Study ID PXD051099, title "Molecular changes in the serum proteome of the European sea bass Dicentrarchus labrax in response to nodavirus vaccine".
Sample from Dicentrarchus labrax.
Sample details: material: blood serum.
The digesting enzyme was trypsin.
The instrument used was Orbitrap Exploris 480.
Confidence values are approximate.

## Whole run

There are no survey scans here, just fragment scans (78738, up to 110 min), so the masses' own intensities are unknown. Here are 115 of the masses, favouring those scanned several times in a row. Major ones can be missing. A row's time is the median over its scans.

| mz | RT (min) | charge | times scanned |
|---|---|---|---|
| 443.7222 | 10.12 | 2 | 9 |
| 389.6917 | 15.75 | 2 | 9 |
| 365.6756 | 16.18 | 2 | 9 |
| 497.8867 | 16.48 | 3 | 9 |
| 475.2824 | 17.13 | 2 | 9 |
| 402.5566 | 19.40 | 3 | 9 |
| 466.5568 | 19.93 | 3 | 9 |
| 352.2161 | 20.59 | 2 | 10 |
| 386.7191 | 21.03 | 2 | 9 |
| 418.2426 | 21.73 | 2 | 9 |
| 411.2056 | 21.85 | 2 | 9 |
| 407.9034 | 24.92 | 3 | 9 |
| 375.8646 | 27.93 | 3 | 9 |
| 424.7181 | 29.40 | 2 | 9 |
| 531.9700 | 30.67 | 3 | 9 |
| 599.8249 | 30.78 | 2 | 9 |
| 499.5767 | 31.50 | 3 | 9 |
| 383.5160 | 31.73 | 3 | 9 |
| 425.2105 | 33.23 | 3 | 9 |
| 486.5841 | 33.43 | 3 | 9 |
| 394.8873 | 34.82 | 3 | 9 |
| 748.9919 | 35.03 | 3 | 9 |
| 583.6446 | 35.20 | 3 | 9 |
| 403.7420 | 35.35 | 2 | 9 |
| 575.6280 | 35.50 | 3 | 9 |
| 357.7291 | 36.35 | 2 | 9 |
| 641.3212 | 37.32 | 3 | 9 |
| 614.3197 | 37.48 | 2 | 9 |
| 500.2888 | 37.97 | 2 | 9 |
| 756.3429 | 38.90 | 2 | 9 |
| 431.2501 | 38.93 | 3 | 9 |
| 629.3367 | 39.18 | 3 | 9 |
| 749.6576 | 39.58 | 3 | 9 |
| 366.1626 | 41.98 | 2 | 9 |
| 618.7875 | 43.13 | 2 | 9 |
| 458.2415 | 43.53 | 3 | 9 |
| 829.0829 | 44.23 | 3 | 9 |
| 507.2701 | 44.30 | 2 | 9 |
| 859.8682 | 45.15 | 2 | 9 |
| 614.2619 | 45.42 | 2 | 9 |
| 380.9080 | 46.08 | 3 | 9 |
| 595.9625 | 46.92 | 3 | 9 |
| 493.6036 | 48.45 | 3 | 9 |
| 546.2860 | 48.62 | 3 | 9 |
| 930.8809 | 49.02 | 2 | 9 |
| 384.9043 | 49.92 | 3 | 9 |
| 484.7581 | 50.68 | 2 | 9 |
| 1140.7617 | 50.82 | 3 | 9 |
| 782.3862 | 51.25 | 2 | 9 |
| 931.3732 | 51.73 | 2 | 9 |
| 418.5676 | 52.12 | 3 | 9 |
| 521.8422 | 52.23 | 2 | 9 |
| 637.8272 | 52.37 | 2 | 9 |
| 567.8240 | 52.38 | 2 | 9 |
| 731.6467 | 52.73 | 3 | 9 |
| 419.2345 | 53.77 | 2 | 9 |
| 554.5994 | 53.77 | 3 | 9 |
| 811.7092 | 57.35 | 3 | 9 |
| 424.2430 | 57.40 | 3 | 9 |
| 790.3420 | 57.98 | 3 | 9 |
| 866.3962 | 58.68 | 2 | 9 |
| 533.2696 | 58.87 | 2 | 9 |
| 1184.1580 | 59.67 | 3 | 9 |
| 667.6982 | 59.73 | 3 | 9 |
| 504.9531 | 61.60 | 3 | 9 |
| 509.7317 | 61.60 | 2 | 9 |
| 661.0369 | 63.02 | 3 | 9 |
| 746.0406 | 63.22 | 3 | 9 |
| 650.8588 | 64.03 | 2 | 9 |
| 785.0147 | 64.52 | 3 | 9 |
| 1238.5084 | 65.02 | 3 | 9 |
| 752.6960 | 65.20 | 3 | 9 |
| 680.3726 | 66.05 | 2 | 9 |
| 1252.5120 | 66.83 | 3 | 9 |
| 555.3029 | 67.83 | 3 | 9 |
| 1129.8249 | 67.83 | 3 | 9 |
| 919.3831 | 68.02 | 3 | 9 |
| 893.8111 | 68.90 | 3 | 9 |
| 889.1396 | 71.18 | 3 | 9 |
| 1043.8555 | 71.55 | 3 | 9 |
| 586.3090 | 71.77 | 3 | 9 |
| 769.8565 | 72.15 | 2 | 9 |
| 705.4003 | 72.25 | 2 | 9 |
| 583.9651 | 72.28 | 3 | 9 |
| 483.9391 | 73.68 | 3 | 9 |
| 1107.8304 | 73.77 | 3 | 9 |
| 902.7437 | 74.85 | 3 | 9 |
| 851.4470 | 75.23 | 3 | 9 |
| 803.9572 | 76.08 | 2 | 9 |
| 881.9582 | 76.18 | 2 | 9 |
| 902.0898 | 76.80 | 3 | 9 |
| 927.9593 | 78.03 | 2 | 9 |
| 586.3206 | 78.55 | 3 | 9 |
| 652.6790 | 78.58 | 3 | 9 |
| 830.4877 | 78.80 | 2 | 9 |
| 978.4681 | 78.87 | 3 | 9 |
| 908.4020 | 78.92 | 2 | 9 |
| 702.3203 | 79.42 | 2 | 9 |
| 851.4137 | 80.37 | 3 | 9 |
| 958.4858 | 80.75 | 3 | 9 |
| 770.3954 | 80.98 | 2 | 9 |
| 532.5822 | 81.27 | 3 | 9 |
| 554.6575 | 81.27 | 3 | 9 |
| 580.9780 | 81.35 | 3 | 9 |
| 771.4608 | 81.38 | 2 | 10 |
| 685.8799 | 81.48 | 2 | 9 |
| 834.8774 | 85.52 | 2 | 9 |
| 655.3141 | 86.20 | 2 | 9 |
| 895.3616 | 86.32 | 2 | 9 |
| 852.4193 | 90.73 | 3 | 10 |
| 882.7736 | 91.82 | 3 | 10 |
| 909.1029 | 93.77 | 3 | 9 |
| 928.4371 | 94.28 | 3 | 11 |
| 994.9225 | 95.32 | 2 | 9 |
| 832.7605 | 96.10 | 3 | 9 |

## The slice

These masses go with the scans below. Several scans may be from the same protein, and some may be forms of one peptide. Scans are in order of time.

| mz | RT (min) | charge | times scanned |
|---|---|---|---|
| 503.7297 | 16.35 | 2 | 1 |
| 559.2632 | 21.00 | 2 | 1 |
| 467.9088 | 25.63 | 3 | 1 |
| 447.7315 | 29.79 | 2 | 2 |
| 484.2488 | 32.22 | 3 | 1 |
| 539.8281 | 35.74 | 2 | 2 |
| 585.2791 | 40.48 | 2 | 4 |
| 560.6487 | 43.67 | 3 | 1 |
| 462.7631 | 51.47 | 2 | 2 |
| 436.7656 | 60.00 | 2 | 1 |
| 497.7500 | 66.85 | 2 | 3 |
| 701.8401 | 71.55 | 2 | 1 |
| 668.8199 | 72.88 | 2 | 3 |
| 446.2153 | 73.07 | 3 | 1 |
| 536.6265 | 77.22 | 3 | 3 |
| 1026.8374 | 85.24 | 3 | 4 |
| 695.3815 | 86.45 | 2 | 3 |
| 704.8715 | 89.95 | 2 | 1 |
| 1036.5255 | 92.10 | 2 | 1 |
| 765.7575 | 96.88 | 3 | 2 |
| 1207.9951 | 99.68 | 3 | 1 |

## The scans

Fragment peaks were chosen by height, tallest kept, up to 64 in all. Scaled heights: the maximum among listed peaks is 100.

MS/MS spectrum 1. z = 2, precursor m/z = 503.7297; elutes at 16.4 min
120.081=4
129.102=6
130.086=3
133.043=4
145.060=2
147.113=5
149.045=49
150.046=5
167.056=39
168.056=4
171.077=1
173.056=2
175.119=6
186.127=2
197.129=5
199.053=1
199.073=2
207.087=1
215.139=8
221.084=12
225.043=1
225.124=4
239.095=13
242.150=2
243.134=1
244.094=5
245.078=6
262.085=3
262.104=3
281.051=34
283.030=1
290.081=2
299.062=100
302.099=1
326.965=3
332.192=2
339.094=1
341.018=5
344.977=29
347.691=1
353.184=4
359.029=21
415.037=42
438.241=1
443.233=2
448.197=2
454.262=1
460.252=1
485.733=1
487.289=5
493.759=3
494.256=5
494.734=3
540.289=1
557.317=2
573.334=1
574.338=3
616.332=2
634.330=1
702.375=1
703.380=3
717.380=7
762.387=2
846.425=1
Peak identities: 147.11: y1+; 487.29: y5+; 616.33: y6+; 717.38: y7+; 846.43: y8+; 290.08: b2+; 129.10: y1-H2O+; 130.09: y1-NH3+; 133.04: a1+; 262.09: a2+
Putative IDs:
#1 C(+57.02)ETEGPSVK, probability 0.90
Source protein: Apolipoprotein Ba (apoba, A0A8C4DSJ0)
Another precursor seems to contribute: DGEEIQNAK [z=2] - 173.06: b2+; 302.10: b3+; 332.19: y3+; 460.25: y4+; 573.33: y5+; 702.38: y6+

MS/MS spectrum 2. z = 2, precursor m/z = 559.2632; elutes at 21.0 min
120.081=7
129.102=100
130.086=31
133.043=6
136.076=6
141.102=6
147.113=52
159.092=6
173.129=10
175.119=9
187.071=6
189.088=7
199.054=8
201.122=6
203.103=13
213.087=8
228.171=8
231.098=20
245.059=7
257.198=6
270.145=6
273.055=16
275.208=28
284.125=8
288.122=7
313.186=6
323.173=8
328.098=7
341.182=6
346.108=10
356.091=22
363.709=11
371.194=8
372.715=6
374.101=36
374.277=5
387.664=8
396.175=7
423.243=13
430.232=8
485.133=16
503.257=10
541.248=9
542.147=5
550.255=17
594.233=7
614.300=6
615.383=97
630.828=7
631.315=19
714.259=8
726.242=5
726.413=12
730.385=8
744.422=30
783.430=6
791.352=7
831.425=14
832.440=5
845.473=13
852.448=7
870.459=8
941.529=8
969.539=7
Peak identities: 147.11: y1+; 275.21: y2+; 374.28: y3+; 615.38: y6+; 744.42: y7+; 372.72: y7++; 845.47: y8+; 423.24: y8++; 273.06: b2+; 374.10: b3+; 129.10: y1-H2O+; 130.09: y1-NH3+; 257.20: y2-H2O+; 726.41: y7-H2O+; 363.71: y7-H2O++; 356.09: b3-H2O+; 485.13: b4-H2O+; 726.24: b7-H2O+; 245.06: a2+; 346.11: a3+; 550.26: precursor-H2O++; 187.07: internal EG; 203.10: internal ET-CO; 213.09: internal ET-H2O; 228.17: internal VK; 231.10: internal ET; 284.13: internal EGP; 288.12: internal TEG; 341.18: internal GPSV
Putative IDs:
#1 C(+39.99)ETEGPSVKK, probability 0.75
Source protein: Apolipoprotein Ba (apoba, A0A8C4DSJ0), if the peptide is right

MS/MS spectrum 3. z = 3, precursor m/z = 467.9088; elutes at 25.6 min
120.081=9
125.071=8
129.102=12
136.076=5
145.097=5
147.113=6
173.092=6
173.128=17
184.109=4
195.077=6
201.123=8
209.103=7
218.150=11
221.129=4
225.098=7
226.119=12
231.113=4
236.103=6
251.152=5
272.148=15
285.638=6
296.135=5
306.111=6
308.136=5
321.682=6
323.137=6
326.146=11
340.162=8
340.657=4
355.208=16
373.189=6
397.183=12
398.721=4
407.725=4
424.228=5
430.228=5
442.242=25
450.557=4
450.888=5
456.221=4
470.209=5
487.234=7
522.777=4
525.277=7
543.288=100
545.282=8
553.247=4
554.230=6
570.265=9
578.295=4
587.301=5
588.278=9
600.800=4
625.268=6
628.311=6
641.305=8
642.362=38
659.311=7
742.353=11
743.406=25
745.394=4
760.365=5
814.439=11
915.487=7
Peak identities: 147.11: y1+; 218.15: y2+; 355.21: y3+; 442.24: y4+; 543.29: y5+; 272.15: y5++; 642.36: y6+; 321.68: y6++; 743.41: y7+; 814.44: y8+; 407.73: y8++; 915.49: y9+; 340.16: b3+; 487.23: b4+; 588.28: b5+; 659.31: b6+; 760.37: b7+; 628.31: b12++; 129.10: y1-H2O+; 201.12: y2-NH3+; 424.23: y4-H2O+; 525.28: y5-H2O+; 398.72: y8-H2O++; 522.78: y10-H2O++; 587.30: y11-NH3++; 195.08: b2-NH3+; 323.14: b3-NH3+; 570.27: b5-H2O+; 641.31: b6-H2O+; 742.35: b7-H2O+; 184.11: a2+; 145.10: internal TA-CO; 173.09: internal TA; 209.10: internal HA; 225.10: internal SH; 226.12: internal PQ; 296.14: internal SHA; 308.14: internal TSH-H2O; 326.15: internal TSH; 373.19: internal PQF; 397.18: internal TSHA; 120.08: imm(F)
Putative IDs:
#1 NPQFTATVTSHAK, probability 0.98
Source protein: Apolipoprotein Ba (apoba, A0A8C4DSJ0)

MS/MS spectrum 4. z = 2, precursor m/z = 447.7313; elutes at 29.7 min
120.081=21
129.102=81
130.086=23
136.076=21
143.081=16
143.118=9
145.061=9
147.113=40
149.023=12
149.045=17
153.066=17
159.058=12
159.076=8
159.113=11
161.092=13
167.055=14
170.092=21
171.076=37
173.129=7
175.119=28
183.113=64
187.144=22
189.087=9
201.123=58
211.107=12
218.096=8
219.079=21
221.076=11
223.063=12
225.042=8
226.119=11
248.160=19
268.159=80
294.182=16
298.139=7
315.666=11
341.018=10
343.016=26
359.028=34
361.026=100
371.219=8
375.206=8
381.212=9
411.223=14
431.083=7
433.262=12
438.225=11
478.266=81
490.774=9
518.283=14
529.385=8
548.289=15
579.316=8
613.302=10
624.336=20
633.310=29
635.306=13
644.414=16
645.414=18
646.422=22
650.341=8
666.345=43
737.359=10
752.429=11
Peak identities: 147.11: y1+; 294.18: y2+; 381.21: y3+; 478.27: y4+; 579.32: y5+; 666.35: y6+; 129.10: y1-H2O+; 130.09: y1-NH3+; 211.11: b2-H2O+; 298.14: b3-H2O+; 201.12: a2+; 120.08: imm(F)
Putative IDs:
#1 EVSTPSFK, probability 0.99
Source protein: Apolipoprotein Ba (apoba, A0A8C4DSJ0)

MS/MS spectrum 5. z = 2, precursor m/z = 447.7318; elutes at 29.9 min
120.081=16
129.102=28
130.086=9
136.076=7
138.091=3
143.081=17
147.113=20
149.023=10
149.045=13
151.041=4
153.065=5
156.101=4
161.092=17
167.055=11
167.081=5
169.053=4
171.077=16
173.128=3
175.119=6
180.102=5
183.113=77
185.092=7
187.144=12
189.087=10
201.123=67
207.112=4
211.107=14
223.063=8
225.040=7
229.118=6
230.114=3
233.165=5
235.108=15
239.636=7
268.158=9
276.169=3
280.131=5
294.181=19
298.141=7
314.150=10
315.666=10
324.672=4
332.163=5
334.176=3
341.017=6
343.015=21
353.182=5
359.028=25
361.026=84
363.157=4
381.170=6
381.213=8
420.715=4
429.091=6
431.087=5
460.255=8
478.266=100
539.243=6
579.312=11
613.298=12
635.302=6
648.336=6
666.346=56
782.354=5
Same precursor as scan 4 and at about the same time. Recurring here: that scan's y1+, y2+, y3+, y4+, y5+ and y6+.
Peak identities: 147.11: y1+; 294.18: y2+; 381.21: y3+; 478.27: y4+; 239.64: y4++; 579.31: y5+; 666.35: y6+; 229.12: b2+; 129.10: y1-H2O+; 130.09: y1-NH3+; 276.17: y2-H2O+; 460.26: y4-H2O+; 648.34: y6-H2O+; 324.67: y6-H2O++; 211.11: b2-H2O+; 298.14: b3-H2O+; 201.12: a2+; 120.08: imm(F)
Putative IDs:
#1 EVSTPSFK, probability 0.99
Source protein: Apolipoprotein Ba (apoba, A0A8C4DSJ0)

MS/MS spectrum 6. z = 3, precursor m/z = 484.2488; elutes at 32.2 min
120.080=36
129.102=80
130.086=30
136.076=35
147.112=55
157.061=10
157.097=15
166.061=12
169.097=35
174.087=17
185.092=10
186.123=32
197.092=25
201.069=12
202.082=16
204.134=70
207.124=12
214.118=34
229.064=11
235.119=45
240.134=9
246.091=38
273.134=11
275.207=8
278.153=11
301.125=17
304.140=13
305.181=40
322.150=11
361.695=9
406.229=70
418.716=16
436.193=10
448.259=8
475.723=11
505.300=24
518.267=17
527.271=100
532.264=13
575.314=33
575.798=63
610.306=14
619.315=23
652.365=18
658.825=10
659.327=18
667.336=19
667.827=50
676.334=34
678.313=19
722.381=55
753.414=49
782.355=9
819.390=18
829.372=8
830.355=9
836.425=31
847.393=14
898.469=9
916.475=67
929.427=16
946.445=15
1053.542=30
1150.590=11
Peak identities: 147.11: y1+; 204.13: y2+; 305.18: y3+; 406.23: y4+; 505.30: y5+; 652.37: y6+; 753.41: y7+; 916.48: y8+; 1053.54: y9+; 527.27: y9++; 1150.59: y10+; 575.80: y10++; 619.32: y11++; 676.33: y12++; 214.12: b2+; 946.45: b8+; 129.10: y1-H2O+; 130.09: y1-NH3+; 898.47: y8-H2O+; 518.27: y9-H2O++; 610.31: y11-H2O++; 667.34: y12-H2O++; 667.83: y12-NH3++; 197.09: b2-NH3+; 186.12: a2+; 157.10: internal SP-CO; 174.09: internal NS-CO; 185.09: internal SP; 202.08: internal NS; 207.12: internal PH-CO; 235.12: internal PH; 304.14: internal SPH-H2O; 322.15: internal SPH; 436.19: internal NSPH; 120.08: imm(F); 136.08: imm(Y)
Putative IDs:
#1 VNSPHYTFVTTGK, probability 0.99
Source protein: Apolipoprotein Ba (apoba, A0A8C4DSJ0)

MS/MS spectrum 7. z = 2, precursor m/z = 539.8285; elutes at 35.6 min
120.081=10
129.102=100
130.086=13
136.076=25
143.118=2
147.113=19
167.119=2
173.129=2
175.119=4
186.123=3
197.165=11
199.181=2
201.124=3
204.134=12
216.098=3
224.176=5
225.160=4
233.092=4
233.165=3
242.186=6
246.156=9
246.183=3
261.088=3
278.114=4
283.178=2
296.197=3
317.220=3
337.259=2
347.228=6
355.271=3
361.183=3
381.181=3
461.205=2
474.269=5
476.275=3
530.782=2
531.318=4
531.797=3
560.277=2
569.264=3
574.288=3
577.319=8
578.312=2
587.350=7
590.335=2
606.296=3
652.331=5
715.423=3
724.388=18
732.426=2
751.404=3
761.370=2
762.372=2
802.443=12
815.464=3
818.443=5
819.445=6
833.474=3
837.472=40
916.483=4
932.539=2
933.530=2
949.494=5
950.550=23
Peak identities: 147.11: y1+; 246.18: y2+; 347.23: y3+; 476.28: y4+; 577.32: y5+; 724.39: y6+; 837.47: y7+; 950.55: y8+; 242.19: b2+; 355.27: b3+; 732.43: b6+; 833.47: b7+; 932.54: b8+; 129.10: y1-H2O+; 130.09: y1-NH3+; 819.45: y7-H2O+; 933.53: y8-NH3+; 224.18: b2-H2O+; 225.16: b2-NH3+; 337.26: b3-H2O+; 815.46: b7-H2O+; 531.32: precursor-NH3++; 120.08: imm(F)
Putative IDs:
#1 KLLFTETVK, probability 0.99
Source protein: Apolipoprotein Ba (apoba, A0A8C4DSJ0)
Another precursor seems to contribute: KMEVC(+57.02)LLGK [z=2] - 204.13: y2+; 317.22: y3+; 590.34: y5+; 761.37: b6+; 818.44: y7+

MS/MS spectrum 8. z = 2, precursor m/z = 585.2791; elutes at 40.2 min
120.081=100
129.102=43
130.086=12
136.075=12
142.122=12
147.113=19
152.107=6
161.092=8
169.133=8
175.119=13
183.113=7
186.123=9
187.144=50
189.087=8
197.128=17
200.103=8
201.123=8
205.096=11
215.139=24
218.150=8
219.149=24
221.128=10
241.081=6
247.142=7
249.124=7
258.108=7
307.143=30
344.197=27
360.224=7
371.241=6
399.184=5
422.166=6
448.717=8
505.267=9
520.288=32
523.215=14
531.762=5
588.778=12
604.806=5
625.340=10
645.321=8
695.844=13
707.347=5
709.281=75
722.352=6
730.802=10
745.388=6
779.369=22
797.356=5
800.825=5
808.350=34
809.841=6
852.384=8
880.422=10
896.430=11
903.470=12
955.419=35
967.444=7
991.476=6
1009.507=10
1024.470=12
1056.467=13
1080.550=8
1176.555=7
Peak identities: 147.11: y1+; 307.14: y2+; 422.17: y3+; 523.22: y4+; 709.28: y6+; 808.35: y7+; 955.42: y8+; 1056.47: y9+; 215.14: b2+; 129.10: y1-H2O+; 130.09: y1-NH3+; 197.13: b2-H2O+; 344.20: b3-H2O+; 187.14: a2+; 219.15: internal FV-CO; 221.13: internal TF-CO; 247.14: internal FV; 249.12: internal TF; 120.08: imm(F)
Putative IDs:
#1 LTFVGETDC(+57.02)K, probability 0.99
Source protein: Apolipoprotein Ba (apoba, A0A8C4DSJ0)
Another precursor seems to contribute: FGSTGSDPTFR [z=2] - 175.12: y1+; 205.10: b2+; 520.29: y4+; 779.37: y7+; 967.44: y9+; 1024.47: y10+

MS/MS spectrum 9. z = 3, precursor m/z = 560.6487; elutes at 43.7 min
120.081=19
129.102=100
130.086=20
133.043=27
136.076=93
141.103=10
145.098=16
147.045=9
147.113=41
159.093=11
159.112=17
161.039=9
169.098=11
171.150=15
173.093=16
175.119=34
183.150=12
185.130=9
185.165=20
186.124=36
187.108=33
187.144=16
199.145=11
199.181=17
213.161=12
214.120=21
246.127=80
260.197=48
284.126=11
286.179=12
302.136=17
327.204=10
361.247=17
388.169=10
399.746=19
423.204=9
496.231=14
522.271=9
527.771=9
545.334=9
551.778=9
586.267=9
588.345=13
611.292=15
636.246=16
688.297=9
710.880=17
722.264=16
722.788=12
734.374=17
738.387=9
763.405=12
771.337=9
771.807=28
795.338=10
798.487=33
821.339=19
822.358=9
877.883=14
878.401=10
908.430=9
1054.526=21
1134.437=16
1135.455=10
Peak identities: 147.11: y1+; 260.20: y2+; 545.33: y5+; 1054.53: y10+; 527.77: y10++; 798.49: b8+; 399.75: b8++; 710.88: b14++; 129.10: y1-H2O+; 130.09: y1-NH3+
Putative IDs:
#1 KSVVVLN(+0.98)GEAHIGDLK, probability 0.45
Source protein: Apolipoprotein Ba (apoba, A0A8C4DSJ0), if the peptide is right

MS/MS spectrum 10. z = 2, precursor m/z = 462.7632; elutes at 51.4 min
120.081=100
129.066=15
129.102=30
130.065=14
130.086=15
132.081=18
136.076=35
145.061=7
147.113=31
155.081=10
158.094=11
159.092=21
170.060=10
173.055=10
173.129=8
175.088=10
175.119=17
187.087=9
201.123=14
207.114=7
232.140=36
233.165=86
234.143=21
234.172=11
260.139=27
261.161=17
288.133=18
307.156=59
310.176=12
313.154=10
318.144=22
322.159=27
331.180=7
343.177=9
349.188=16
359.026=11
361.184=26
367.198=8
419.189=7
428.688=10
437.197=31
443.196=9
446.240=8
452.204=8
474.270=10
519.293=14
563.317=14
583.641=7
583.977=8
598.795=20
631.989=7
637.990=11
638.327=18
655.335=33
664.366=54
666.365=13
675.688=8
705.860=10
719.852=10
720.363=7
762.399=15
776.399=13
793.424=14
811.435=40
Peak identities: 147.11: y1+; 310.18: y2+; 367.20: y3+; 563.32: y5+; 664.37: y6+; 811.44: y7+; 261.16: b2+; 129.10: y1-H2O+; 130.09: y1-NH3+; 349.19: y3-H2O+; 446.24: y4-H2O+; 793.42: y7-H2O+; 233.17: a2+; 318.14: internal PGY; 120.08: imm(F); 136.08: imm(Y)
Putative IDs:
#1 IFTVPGYK, probability 0.99
Source protein: Apolipoprotein Ba (apoba, A0A8C4DSJ0)

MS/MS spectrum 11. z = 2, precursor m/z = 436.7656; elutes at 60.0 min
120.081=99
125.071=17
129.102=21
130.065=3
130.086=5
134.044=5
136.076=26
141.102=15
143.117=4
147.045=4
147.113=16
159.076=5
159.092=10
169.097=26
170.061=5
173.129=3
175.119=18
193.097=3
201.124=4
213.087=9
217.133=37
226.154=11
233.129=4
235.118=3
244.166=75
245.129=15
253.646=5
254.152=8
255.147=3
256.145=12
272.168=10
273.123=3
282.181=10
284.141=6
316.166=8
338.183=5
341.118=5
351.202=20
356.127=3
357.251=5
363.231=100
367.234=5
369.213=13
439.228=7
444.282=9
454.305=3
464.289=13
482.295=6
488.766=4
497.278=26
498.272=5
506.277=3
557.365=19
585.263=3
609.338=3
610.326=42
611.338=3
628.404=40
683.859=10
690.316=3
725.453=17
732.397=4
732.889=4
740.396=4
Peak identities: 147.11: y1+; 244.17: y2+; 357.25: y3+; 444.28: y4+; 557.37: y5+; 628.40: y6+; 725.45: y7+; 363.23: y7++; 245.13: b2+; 316.17: b3+; 129.10: y1-H2O+; 130.09: y1-NH3+; 226.15: y2-H2O+; 498.27: b5-H2O+; 217.13: a2+; 141.10: internal PA-CO; 169.10: internal PA; 173.13: internal IS-CO; 201.12: internal IS; 282.18: internal PAI; 369.21: internal PAIS; 482.30: internal PAISI; 120.08: imm(F)
Putative IDs:
#1 FPAISIPK, probability 0.99
Source protein: Apolipoprotein Ba (apoba, A0A8C4DSJ0)

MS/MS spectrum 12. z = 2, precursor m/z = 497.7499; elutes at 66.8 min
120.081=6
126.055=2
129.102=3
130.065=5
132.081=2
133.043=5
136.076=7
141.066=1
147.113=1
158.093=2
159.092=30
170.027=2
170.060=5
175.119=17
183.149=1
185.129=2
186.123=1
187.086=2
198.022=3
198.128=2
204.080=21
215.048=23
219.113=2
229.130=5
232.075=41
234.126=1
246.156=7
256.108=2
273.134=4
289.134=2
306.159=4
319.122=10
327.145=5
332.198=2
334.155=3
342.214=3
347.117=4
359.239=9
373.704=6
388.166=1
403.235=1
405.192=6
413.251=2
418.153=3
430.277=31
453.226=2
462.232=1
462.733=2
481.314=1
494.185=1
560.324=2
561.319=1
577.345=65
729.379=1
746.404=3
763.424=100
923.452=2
Peak identities: 175.12: y1+; 246.16: y2+; 359.24: y3+; 430.28: y4+; 577.35: y5+; 763.42: y6+; 923.45: y7+; 462.23: y7++; 232.08: b2+; 418.15: b3+; 158.09: y1-NH3+; 229.13: y2-NH3+; 342.21: y3-NH3+; 413.25: y4-NH3+; 560.32: y5-NH3+; 746.40: y6-NH3+; 373.70: y6-NH3++; 204.08: a2+; 185.13: internal AL; 219.11: internal FA; 306.16: internal WF-CO; 319.12: internal C(+57.02)W-CO; 332.20: internal FAL; 334.16: internal WF; 347.12: internal C(+57.02)W; 403.24: internal FALA; 405.19: internal WFA; 494.19: internal C(+57.02)WF; 120.08: imm(F); 133.04: imm(C(cam)); 159.09: imm(W); 462.73: y7++ M+1
Putative IDs:
#1 AC(+57.02)WFALAR, probability 0.99
Source protein: Apolipoprotein Ba (apoba, A0A8C4DSJ0)

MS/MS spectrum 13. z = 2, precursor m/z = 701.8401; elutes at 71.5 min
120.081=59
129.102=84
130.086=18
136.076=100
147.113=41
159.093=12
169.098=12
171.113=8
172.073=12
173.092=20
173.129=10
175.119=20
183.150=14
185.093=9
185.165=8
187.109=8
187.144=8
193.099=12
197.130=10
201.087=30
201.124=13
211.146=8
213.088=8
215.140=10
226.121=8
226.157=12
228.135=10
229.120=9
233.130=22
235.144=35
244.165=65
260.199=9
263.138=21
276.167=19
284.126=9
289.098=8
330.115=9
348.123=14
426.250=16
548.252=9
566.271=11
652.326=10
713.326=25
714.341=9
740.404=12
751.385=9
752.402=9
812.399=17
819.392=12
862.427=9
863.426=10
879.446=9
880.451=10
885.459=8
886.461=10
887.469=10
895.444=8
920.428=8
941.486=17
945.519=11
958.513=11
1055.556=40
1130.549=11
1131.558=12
Peak identities: 147.11: y1+; 244.17: y2+; 740.40: y6+; 887.47: y7+; 958.51: y8+; 1055.56: y9+; 201.09: b2+; 348.12: b3+; 129.10: y1-H2O+; 130.09: y1-NH3+; 226.16: y2-H2O+; 941.49: y8-NH3+; 284.13: b3-CH4SO+; 330.12: b3-H2O+; 173.09: a2+; 169.10: internal PA; 197.13: internal VP; 713.33: internal PAFSYF; 120.08: imm(F); 136.08: imm(Y)
Putative IDs:
#1 AEM(+15.99)PAFSYFVPK, probability 0.99
Source protein: Apolipoprotein Ba (apoba, A0A8C4DSJ0)

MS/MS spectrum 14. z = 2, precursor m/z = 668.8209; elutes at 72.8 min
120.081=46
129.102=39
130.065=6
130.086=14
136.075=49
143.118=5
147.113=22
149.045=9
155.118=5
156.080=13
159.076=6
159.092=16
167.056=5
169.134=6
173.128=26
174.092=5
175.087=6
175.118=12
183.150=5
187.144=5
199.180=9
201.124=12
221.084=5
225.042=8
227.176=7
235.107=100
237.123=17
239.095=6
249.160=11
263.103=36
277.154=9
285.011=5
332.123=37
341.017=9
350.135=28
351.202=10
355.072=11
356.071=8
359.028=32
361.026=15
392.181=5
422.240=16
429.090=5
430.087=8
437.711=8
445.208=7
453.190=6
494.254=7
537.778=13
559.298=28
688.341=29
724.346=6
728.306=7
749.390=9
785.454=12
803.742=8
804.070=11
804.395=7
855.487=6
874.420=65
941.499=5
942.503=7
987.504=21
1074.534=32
Peak identities: 147.11: y1+; 351.20: y3+; 422.24: y4+; 559.30: y5+; 688.34: y6+; 874.42: y7+; 437.71: y7++; 987.50: y8+; 494.25: y8++; 1074.53: y9+; 263.10: b2+; 350.14: b3+; 129.10: y1-H2O+; 130.09: y1-NH3+; 277.15: y2-NH3+; 332.12: b3-H2O+; 445.21: b4-H2O+; 235.11: a2+; 173.13: internal SL-CO; 201.12: internal SL; 453.19: internal WEH; 120.08: imm(F); 159.09: imm(W)
Putative IDs:
#1 DFSLWEHAGFK, probability 0.99
Source protein: Apolipoprotein Ba (apoba, A0A8C4DSJ0)

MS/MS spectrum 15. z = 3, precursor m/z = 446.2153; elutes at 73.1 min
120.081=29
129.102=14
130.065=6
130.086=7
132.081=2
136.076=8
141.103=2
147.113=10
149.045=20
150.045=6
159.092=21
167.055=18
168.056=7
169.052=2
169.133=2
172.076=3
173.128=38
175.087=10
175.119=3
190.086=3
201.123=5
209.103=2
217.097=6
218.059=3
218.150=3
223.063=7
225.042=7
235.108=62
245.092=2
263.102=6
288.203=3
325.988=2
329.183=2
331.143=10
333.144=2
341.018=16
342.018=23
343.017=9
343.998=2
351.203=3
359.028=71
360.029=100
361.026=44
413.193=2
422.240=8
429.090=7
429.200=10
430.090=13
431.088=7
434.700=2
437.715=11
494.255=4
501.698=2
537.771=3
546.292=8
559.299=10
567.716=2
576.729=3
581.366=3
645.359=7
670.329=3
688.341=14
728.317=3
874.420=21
The same neutral mass as scan 14, at another charge and at about the same time. The peaks in common include scan 14's y1+, y3+, y4+, y5+, y6+, y7+, y7++ and y8++.
Peak identities: 147.11: y1+; 351.20: y3+; 422.24: y4+; 559.30: y5+; 688.34: y6+; 874.42: y7+; 437.72: y7++; 494.26: y8++; 537.77: y9++; 263.10: b2+; 129.10: y1-H2O+; 130.09: y1-NH3+; 670.33: y6-H2O+; 429.20: y7-NH3++; 245.09: b2-H2O+; 235.11: a2+; 413.19: internal HAGF; 120.08: imm(F); 159.09: imm(W)
Putative IDs:
#1 DFSLWEHAGFK, probability 0.99
Source protein: Apolipoprotein Ba (apoba, A0A8C4DSJ0)

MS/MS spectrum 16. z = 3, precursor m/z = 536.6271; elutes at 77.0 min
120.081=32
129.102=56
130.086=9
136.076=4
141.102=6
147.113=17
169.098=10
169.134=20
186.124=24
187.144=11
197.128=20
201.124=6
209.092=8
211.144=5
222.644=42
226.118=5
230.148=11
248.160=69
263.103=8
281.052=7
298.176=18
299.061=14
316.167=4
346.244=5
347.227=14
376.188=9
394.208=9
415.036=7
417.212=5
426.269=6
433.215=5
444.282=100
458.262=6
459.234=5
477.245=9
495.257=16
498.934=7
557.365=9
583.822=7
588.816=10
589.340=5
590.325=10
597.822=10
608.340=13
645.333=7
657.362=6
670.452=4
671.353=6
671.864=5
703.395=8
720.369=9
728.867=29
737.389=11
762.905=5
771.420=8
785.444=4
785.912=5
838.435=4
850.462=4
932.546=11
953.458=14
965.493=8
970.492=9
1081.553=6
Peak identities: 147.11: y1+; 346.24: y3+; 703.40: y6+; 850.46: y7+; 965.49: y8+; 590.33: y10++; 498.93: y13+++; 211.14: b2+; 129.10: y1-H2O+; 130.09: y1-NH3+; 201.12: y2-NH3+; 120.08: imm(F)
Putative IDs:
#1 IPAFTIDFDEIKAK, probability 0.90
Source protein: Apolipoprotein Ba (apoba, A0A8C4DSJ0)

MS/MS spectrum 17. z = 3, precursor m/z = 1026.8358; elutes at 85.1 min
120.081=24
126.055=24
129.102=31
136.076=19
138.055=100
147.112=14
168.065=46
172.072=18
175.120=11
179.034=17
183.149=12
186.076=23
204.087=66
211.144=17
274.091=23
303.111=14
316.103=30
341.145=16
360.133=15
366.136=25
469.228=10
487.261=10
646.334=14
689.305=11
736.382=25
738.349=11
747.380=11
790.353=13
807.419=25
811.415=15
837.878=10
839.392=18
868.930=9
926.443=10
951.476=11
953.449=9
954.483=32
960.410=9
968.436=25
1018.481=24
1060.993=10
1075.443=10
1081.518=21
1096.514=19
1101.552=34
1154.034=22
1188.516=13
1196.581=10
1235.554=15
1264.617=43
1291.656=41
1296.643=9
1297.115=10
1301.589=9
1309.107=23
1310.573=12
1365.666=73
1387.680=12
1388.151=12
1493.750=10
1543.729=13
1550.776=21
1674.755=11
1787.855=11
Peak identities: 147.11: y1+; 738.35: y7+; 839.39: y8+; 968.44: y9+; 1081.52: y10+; 1291.66: y12+; 646.33: y12++; 1296.64: y23++; 487.26: b6+; 1674.76: b16+; 837.88: b16++; 1787.86: b17+; 129.10: y1-H2O+; 136.08: imm(Y)
Putative IDs:
#1 SGISAAIDTTYDHNLDIPLIETSSQASMK, probability 0.90
Source protein: Apolipoprotein Ba (apoba, A0A8C4DSJ0)

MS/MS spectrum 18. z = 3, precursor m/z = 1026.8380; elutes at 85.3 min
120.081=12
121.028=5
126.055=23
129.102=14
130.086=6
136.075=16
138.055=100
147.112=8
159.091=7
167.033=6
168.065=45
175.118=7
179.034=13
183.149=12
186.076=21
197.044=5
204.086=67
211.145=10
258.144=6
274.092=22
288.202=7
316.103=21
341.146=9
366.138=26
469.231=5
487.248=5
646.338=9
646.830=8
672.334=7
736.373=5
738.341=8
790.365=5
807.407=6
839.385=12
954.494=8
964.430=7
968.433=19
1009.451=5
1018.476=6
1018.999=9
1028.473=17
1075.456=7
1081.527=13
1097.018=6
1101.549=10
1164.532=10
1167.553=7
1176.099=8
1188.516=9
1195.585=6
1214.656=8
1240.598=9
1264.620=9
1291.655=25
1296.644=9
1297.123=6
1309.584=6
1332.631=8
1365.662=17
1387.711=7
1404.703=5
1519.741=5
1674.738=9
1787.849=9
The same precursor as scan 17 and at about the same time. The peaks in common include that scan's y1+, y7+, y8+, y9+, y10+, y12+, y12++ and y23++.
Peak identities: 147.11: y1+; 738.34: y7+; 839.39: y8+; 968.43: y9+; 1081.53: y10+; 1291.66: y12+; 646.34: y12++; 1519.74: y14+; 1296.64: y23++; 258.14: b3+; 487.25: b6+; 1332.63: b13+; 1674.74: b16+; 1787.85: b17+; 129.10: y1-H2O+; 130.09: y1-NH3+; 1387.71: y13-NH3+; 136.08: imm(Y)
Putative IDs:
#1 SGISAAIDTTYDHNLDIPLIETSSQASMK, probability 0.90
Source protein: Apolipoprotein Ba (apoba, A0A8C4DSJ0)

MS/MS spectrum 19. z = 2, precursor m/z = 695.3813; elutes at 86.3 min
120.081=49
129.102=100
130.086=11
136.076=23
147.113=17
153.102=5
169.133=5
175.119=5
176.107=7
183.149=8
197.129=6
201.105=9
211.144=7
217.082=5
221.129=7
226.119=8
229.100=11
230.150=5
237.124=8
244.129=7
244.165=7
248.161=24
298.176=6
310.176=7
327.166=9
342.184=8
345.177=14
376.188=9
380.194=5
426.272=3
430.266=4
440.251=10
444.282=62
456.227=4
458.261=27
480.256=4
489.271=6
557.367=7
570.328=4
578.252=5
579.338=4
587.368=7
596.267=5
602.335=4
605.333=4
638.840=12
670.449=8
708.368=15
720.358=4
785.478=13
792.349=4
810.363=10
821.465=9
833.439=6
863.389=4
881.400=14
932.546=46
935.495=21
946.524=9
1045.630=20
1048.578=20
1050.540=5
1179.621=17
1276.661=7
Peak identities: 175.12: y1+; 480.26: y4+; 708.37: y6+; 935.50: y8+; 1048.58: y9+; 1179.62: y10+; 638.84: y11++; 211.14: b2+; 342.18: b3+; 183.15: a2+; 456.23: internal PMLN; 120.08: imm(F)
Putative IDs:
#1 IPMLNIEVSAFR, probability 0.99
Source protein: Apolipoprotein Ba (apoba, A0A8C4DSJ0)

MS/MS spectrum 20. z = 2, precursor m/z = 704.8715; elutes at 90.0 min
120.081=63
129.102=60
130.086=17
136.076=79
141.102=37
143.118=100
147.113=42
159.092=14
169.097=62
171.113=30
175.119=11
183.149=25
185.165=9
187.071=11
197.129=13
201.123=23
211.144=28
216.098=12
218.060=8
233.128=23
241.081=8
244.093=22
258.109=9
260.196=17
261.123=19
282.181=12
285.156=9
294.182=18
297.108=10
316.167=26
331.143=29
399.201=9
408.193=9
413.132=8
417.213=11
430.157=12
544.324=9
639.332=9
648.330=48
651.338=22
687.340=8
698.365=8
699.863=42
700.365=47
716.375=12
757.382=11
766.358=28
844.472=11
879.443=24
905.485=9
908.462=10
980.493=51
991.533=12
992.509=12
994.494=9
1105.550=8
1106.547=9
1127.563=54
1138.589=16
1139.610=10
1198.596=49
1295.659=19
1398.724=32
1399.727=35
Compared with scan 16, the neutral mass is about 199.13 Da lighter. The peaks in common include scan 16's b2+ and y1+. Shifted by that mass: scan 16's y7+ to 651.34 (y5+ here), y8+ to 766.36 (y6+ here).
Peak identities: 147.11: y1+; 260.20: y2+; 651.34: y5+; 766.36: y6+; 879.44: y7+; 980.49: y8+; 1127.56: y9+; 1198.60: y10+; 1295.66: y11+; 648.33: y11++; 211.14: b2+; 282.18: b3+; 905.49: b8+; 129.10: y1-H2O+; 130.09: y1-NH3+; 183.15: a2+; 316.17: internal PAF; 417.21: internal PAFT; 120.08: imm(F)
Putative IDs:
#1 IPAFTIDFDEIK, probability 0.99
Source protein: Apolipoprotein Ba (apoba, A0A8C4DSJ0)

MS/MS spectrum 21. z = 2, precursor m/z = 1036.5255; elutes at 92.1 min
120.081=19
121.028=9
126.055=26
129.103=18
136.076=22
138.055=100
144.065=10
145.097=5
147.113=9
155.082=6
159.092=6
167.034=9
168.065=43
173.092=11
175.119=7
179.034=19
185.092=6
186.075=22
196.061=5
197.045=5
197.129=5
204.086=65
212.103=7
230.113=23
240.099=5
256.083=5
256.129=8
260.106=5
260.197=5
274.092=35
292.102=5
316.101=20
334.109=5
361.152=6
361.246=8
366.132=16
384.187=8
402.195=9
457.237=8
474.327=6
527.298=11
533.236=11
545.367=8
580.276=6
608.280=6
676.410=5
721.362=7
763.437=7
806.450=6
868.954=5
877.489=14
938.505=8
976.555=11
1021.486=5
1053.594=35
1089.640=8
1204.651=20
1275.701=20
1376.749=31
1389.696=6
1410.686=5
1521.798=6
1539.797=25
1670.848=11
Peak identities: 147.11: y1+; 260.20: y2+; 361.25: y3+; 474.33: y4+; 545.37: y5+; 676.41: y6+; 763.44: y7+; 877.49: y8+; 976.56: y9+; 1089.64: y10+; 1204.65: y11+; 1275.70: y12+; 1376.75: y13+; 1539.80: y14+; 1670.85: y15+; 173.09: b2+; 402.20: b4+; 533.24: b5+; 129.10: y1-H2O+; 1521.80: y14-H2O+; 155.08: b2-H2O+; 256.13: b3-H2O+; 384.19: b4-H2O+; 145.10: a2+; 361.15: internal TQM; 136.08: imm(Y)
Putative IDs:
#1 ATTQMYTADLVNSMALTLK, probability 0.99
Source protein: Apolipoprotein Ba (apoba, A0A8C4DSJ0)

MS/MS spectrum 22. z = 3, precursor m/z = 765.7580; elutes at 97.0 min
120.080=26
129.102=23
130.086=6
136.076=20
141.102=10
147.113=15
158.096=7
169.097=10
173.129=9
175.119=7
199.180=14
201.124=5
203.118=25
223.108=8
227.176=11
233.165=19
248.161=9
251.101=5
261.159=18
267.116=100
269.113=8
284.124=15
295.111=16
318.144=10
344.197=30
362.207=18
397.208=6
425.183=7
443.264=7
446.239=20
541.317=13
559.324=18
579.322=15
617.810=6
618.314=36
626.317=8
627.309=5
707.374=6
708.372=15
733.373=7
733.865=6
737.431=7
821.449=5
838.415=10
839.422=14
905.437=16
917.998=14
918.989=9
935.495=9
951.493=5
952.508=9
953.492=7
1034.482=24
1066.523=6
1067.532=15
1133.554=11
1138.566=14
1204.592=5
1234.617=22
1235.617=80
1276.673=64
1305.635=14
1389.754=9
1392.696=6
Relative to scan 19, the neutral mass is about 905.50 Da heavier. Shared peaks include scan 19's y1+, y6+ and y8+.
Peak identities: 175.12: y1+; 579.32: y5+; 708.37: y6+; 821.45: y7+; 935.50: y8+; 1276.67: y11+; 1389.75: y12+; 918.00: y16++; 261.16: b2+; 362.21: b3+; 344.20: b3-H2O+; 443.26: b4-H2O+; 233.17: a2+; 318.14: internal PGY; 446.24: internal PGYK; 559.32: internal PGYKI; 120.08: imm(F); 136.08: imm(Y)
Putative IDs:
#1 IFTVPGYKIPMLNIEVSAFR, probability 0.99
Source protein: Apolipoprotein Ba (apoba, A0A8C4DSJ0)
Another precursor seems to contribute: M(+15.99)FPADLMQSLMTK [z=2] - 147.11: y1+; 248.16: y2+; 295.11: b2+; 707.37: y6+; 838.42: y7+; 1066.52: y9+; 1234.62: y11+

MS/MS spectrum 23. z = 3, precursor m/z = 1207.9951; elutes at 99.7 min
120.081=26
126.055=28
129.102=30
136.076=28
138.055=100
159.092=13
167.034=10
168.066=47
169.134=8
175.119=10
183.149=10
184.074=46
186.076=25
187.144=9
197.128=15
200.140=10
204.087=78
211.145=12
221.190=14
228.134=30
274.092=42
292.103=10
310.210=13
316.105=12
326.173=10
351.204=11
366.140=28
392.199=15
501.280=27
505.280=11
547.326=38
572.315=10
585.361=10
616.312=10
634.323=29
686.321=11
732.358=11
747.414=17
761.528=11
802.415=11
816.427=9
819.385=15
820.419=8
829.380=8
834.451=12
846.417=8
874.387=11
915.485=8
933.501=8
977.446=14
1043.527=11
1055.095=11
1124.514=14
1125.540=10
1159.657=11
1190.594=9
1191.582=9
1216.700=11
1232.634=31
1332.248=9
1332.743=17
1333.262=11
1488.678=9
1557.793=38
Peak identities: 351.20: y3+; 547.33: y5+; 1232.63: y11+; 1557.79: y14+; 1159.66: y21++; 1332.25: y24++; 228.13: b2+; 1191.58: b10+; 129.10: y1-H2O+; 829.38: b7-NH3+; 200.14: a2+; 120.08: imm(F); 1332.74: y24++ M+1
Putative IDs:
#1 LNLNDFEITMLPIPVIKLPEVPSDIC(+57.02)IPVFGK, probability 0.90
Source protein: Apolipoprotein Ba (apoba, A0A8C4DSJ0)

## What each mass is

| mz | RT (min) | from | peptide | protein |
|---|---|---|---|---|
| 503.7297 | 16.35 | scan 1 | C(+57.02)ETEGPSVK | apoba |
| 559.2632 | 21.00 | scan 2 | C(+39.99)ETEGPSVKK (uncertain) | apoba, if the peptide is right |
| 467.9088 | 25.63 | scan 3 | NPQFTATVTSHAK | apoba |
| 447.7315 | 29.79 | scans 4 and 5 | EVSTPSFK | apoba |
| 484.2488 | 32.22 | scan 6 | VNSPHYTFVTTGK | apoba |
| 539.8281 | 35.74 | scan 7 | KLLFTETVK | apoba |
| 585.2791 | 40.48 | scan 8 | LTFVGETDC(+57.02)K | apoba |
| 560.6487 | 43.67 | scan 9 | KSVVVLN(+0.98)GEAHIGDLK (only a guess) | apoba, if the peptide is right |
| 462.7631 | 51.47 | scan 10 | IFTVPGYK | apoba |
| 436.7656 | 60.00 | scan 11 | FPAISIPK | apoba |
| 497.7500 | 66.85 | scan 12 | AC(+57.02)WFALAR | apoba |
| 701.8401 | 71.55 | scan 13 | AEM(+15.99)PAFSYFVPK | apoba |
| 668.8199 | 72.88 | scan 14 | DFSLWEHAGFK | apoba |
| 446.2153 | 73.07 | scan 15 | DFSLWEHAGFK | apoba |
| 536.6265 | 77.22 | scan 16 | IPAFTIDFDEIKAK | apoba |
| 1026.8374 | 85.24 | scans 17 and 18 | SGISAAIDTTYDHNLDIPLIETSSQASMK | apoba |
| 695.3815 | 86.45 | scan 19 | IPMLNIEVSAFR | apoba |
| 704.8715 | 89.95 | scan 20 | IPAFTIDFDEIK | apoba |
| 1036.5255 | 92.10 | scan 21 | ATTQMYTADLVNSMALTLK | apoba |
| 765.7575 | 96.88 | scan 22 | IFTVPGYKIPMLNIEVSAFR | apoba |
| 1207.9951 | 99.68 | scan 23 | LNLNDFEITMLPIPVIKLPEVPSDIC(+57.02)IPVFGK | apoba |

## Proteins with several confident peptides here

- Scans 1, 3, 4, 5, 6, 7, 8, 10, 11, 12, 13, 14, 15, 16, 17, 18, 19, 20, 21, 22 and 23: 18 peptides of Apolipoprotein Ba (apoba, A0A8C4DSJ0). These scans cover residues 2597-2610, 2658-2697, 2704-2716, 2726-2738, 2761-2769, 2800-2847, 2897-2906, 2930-2938, 3025-3032, 3089-3099 and 3184-3223 of its 4412 residues. Scans 2 and 9 may belong here too.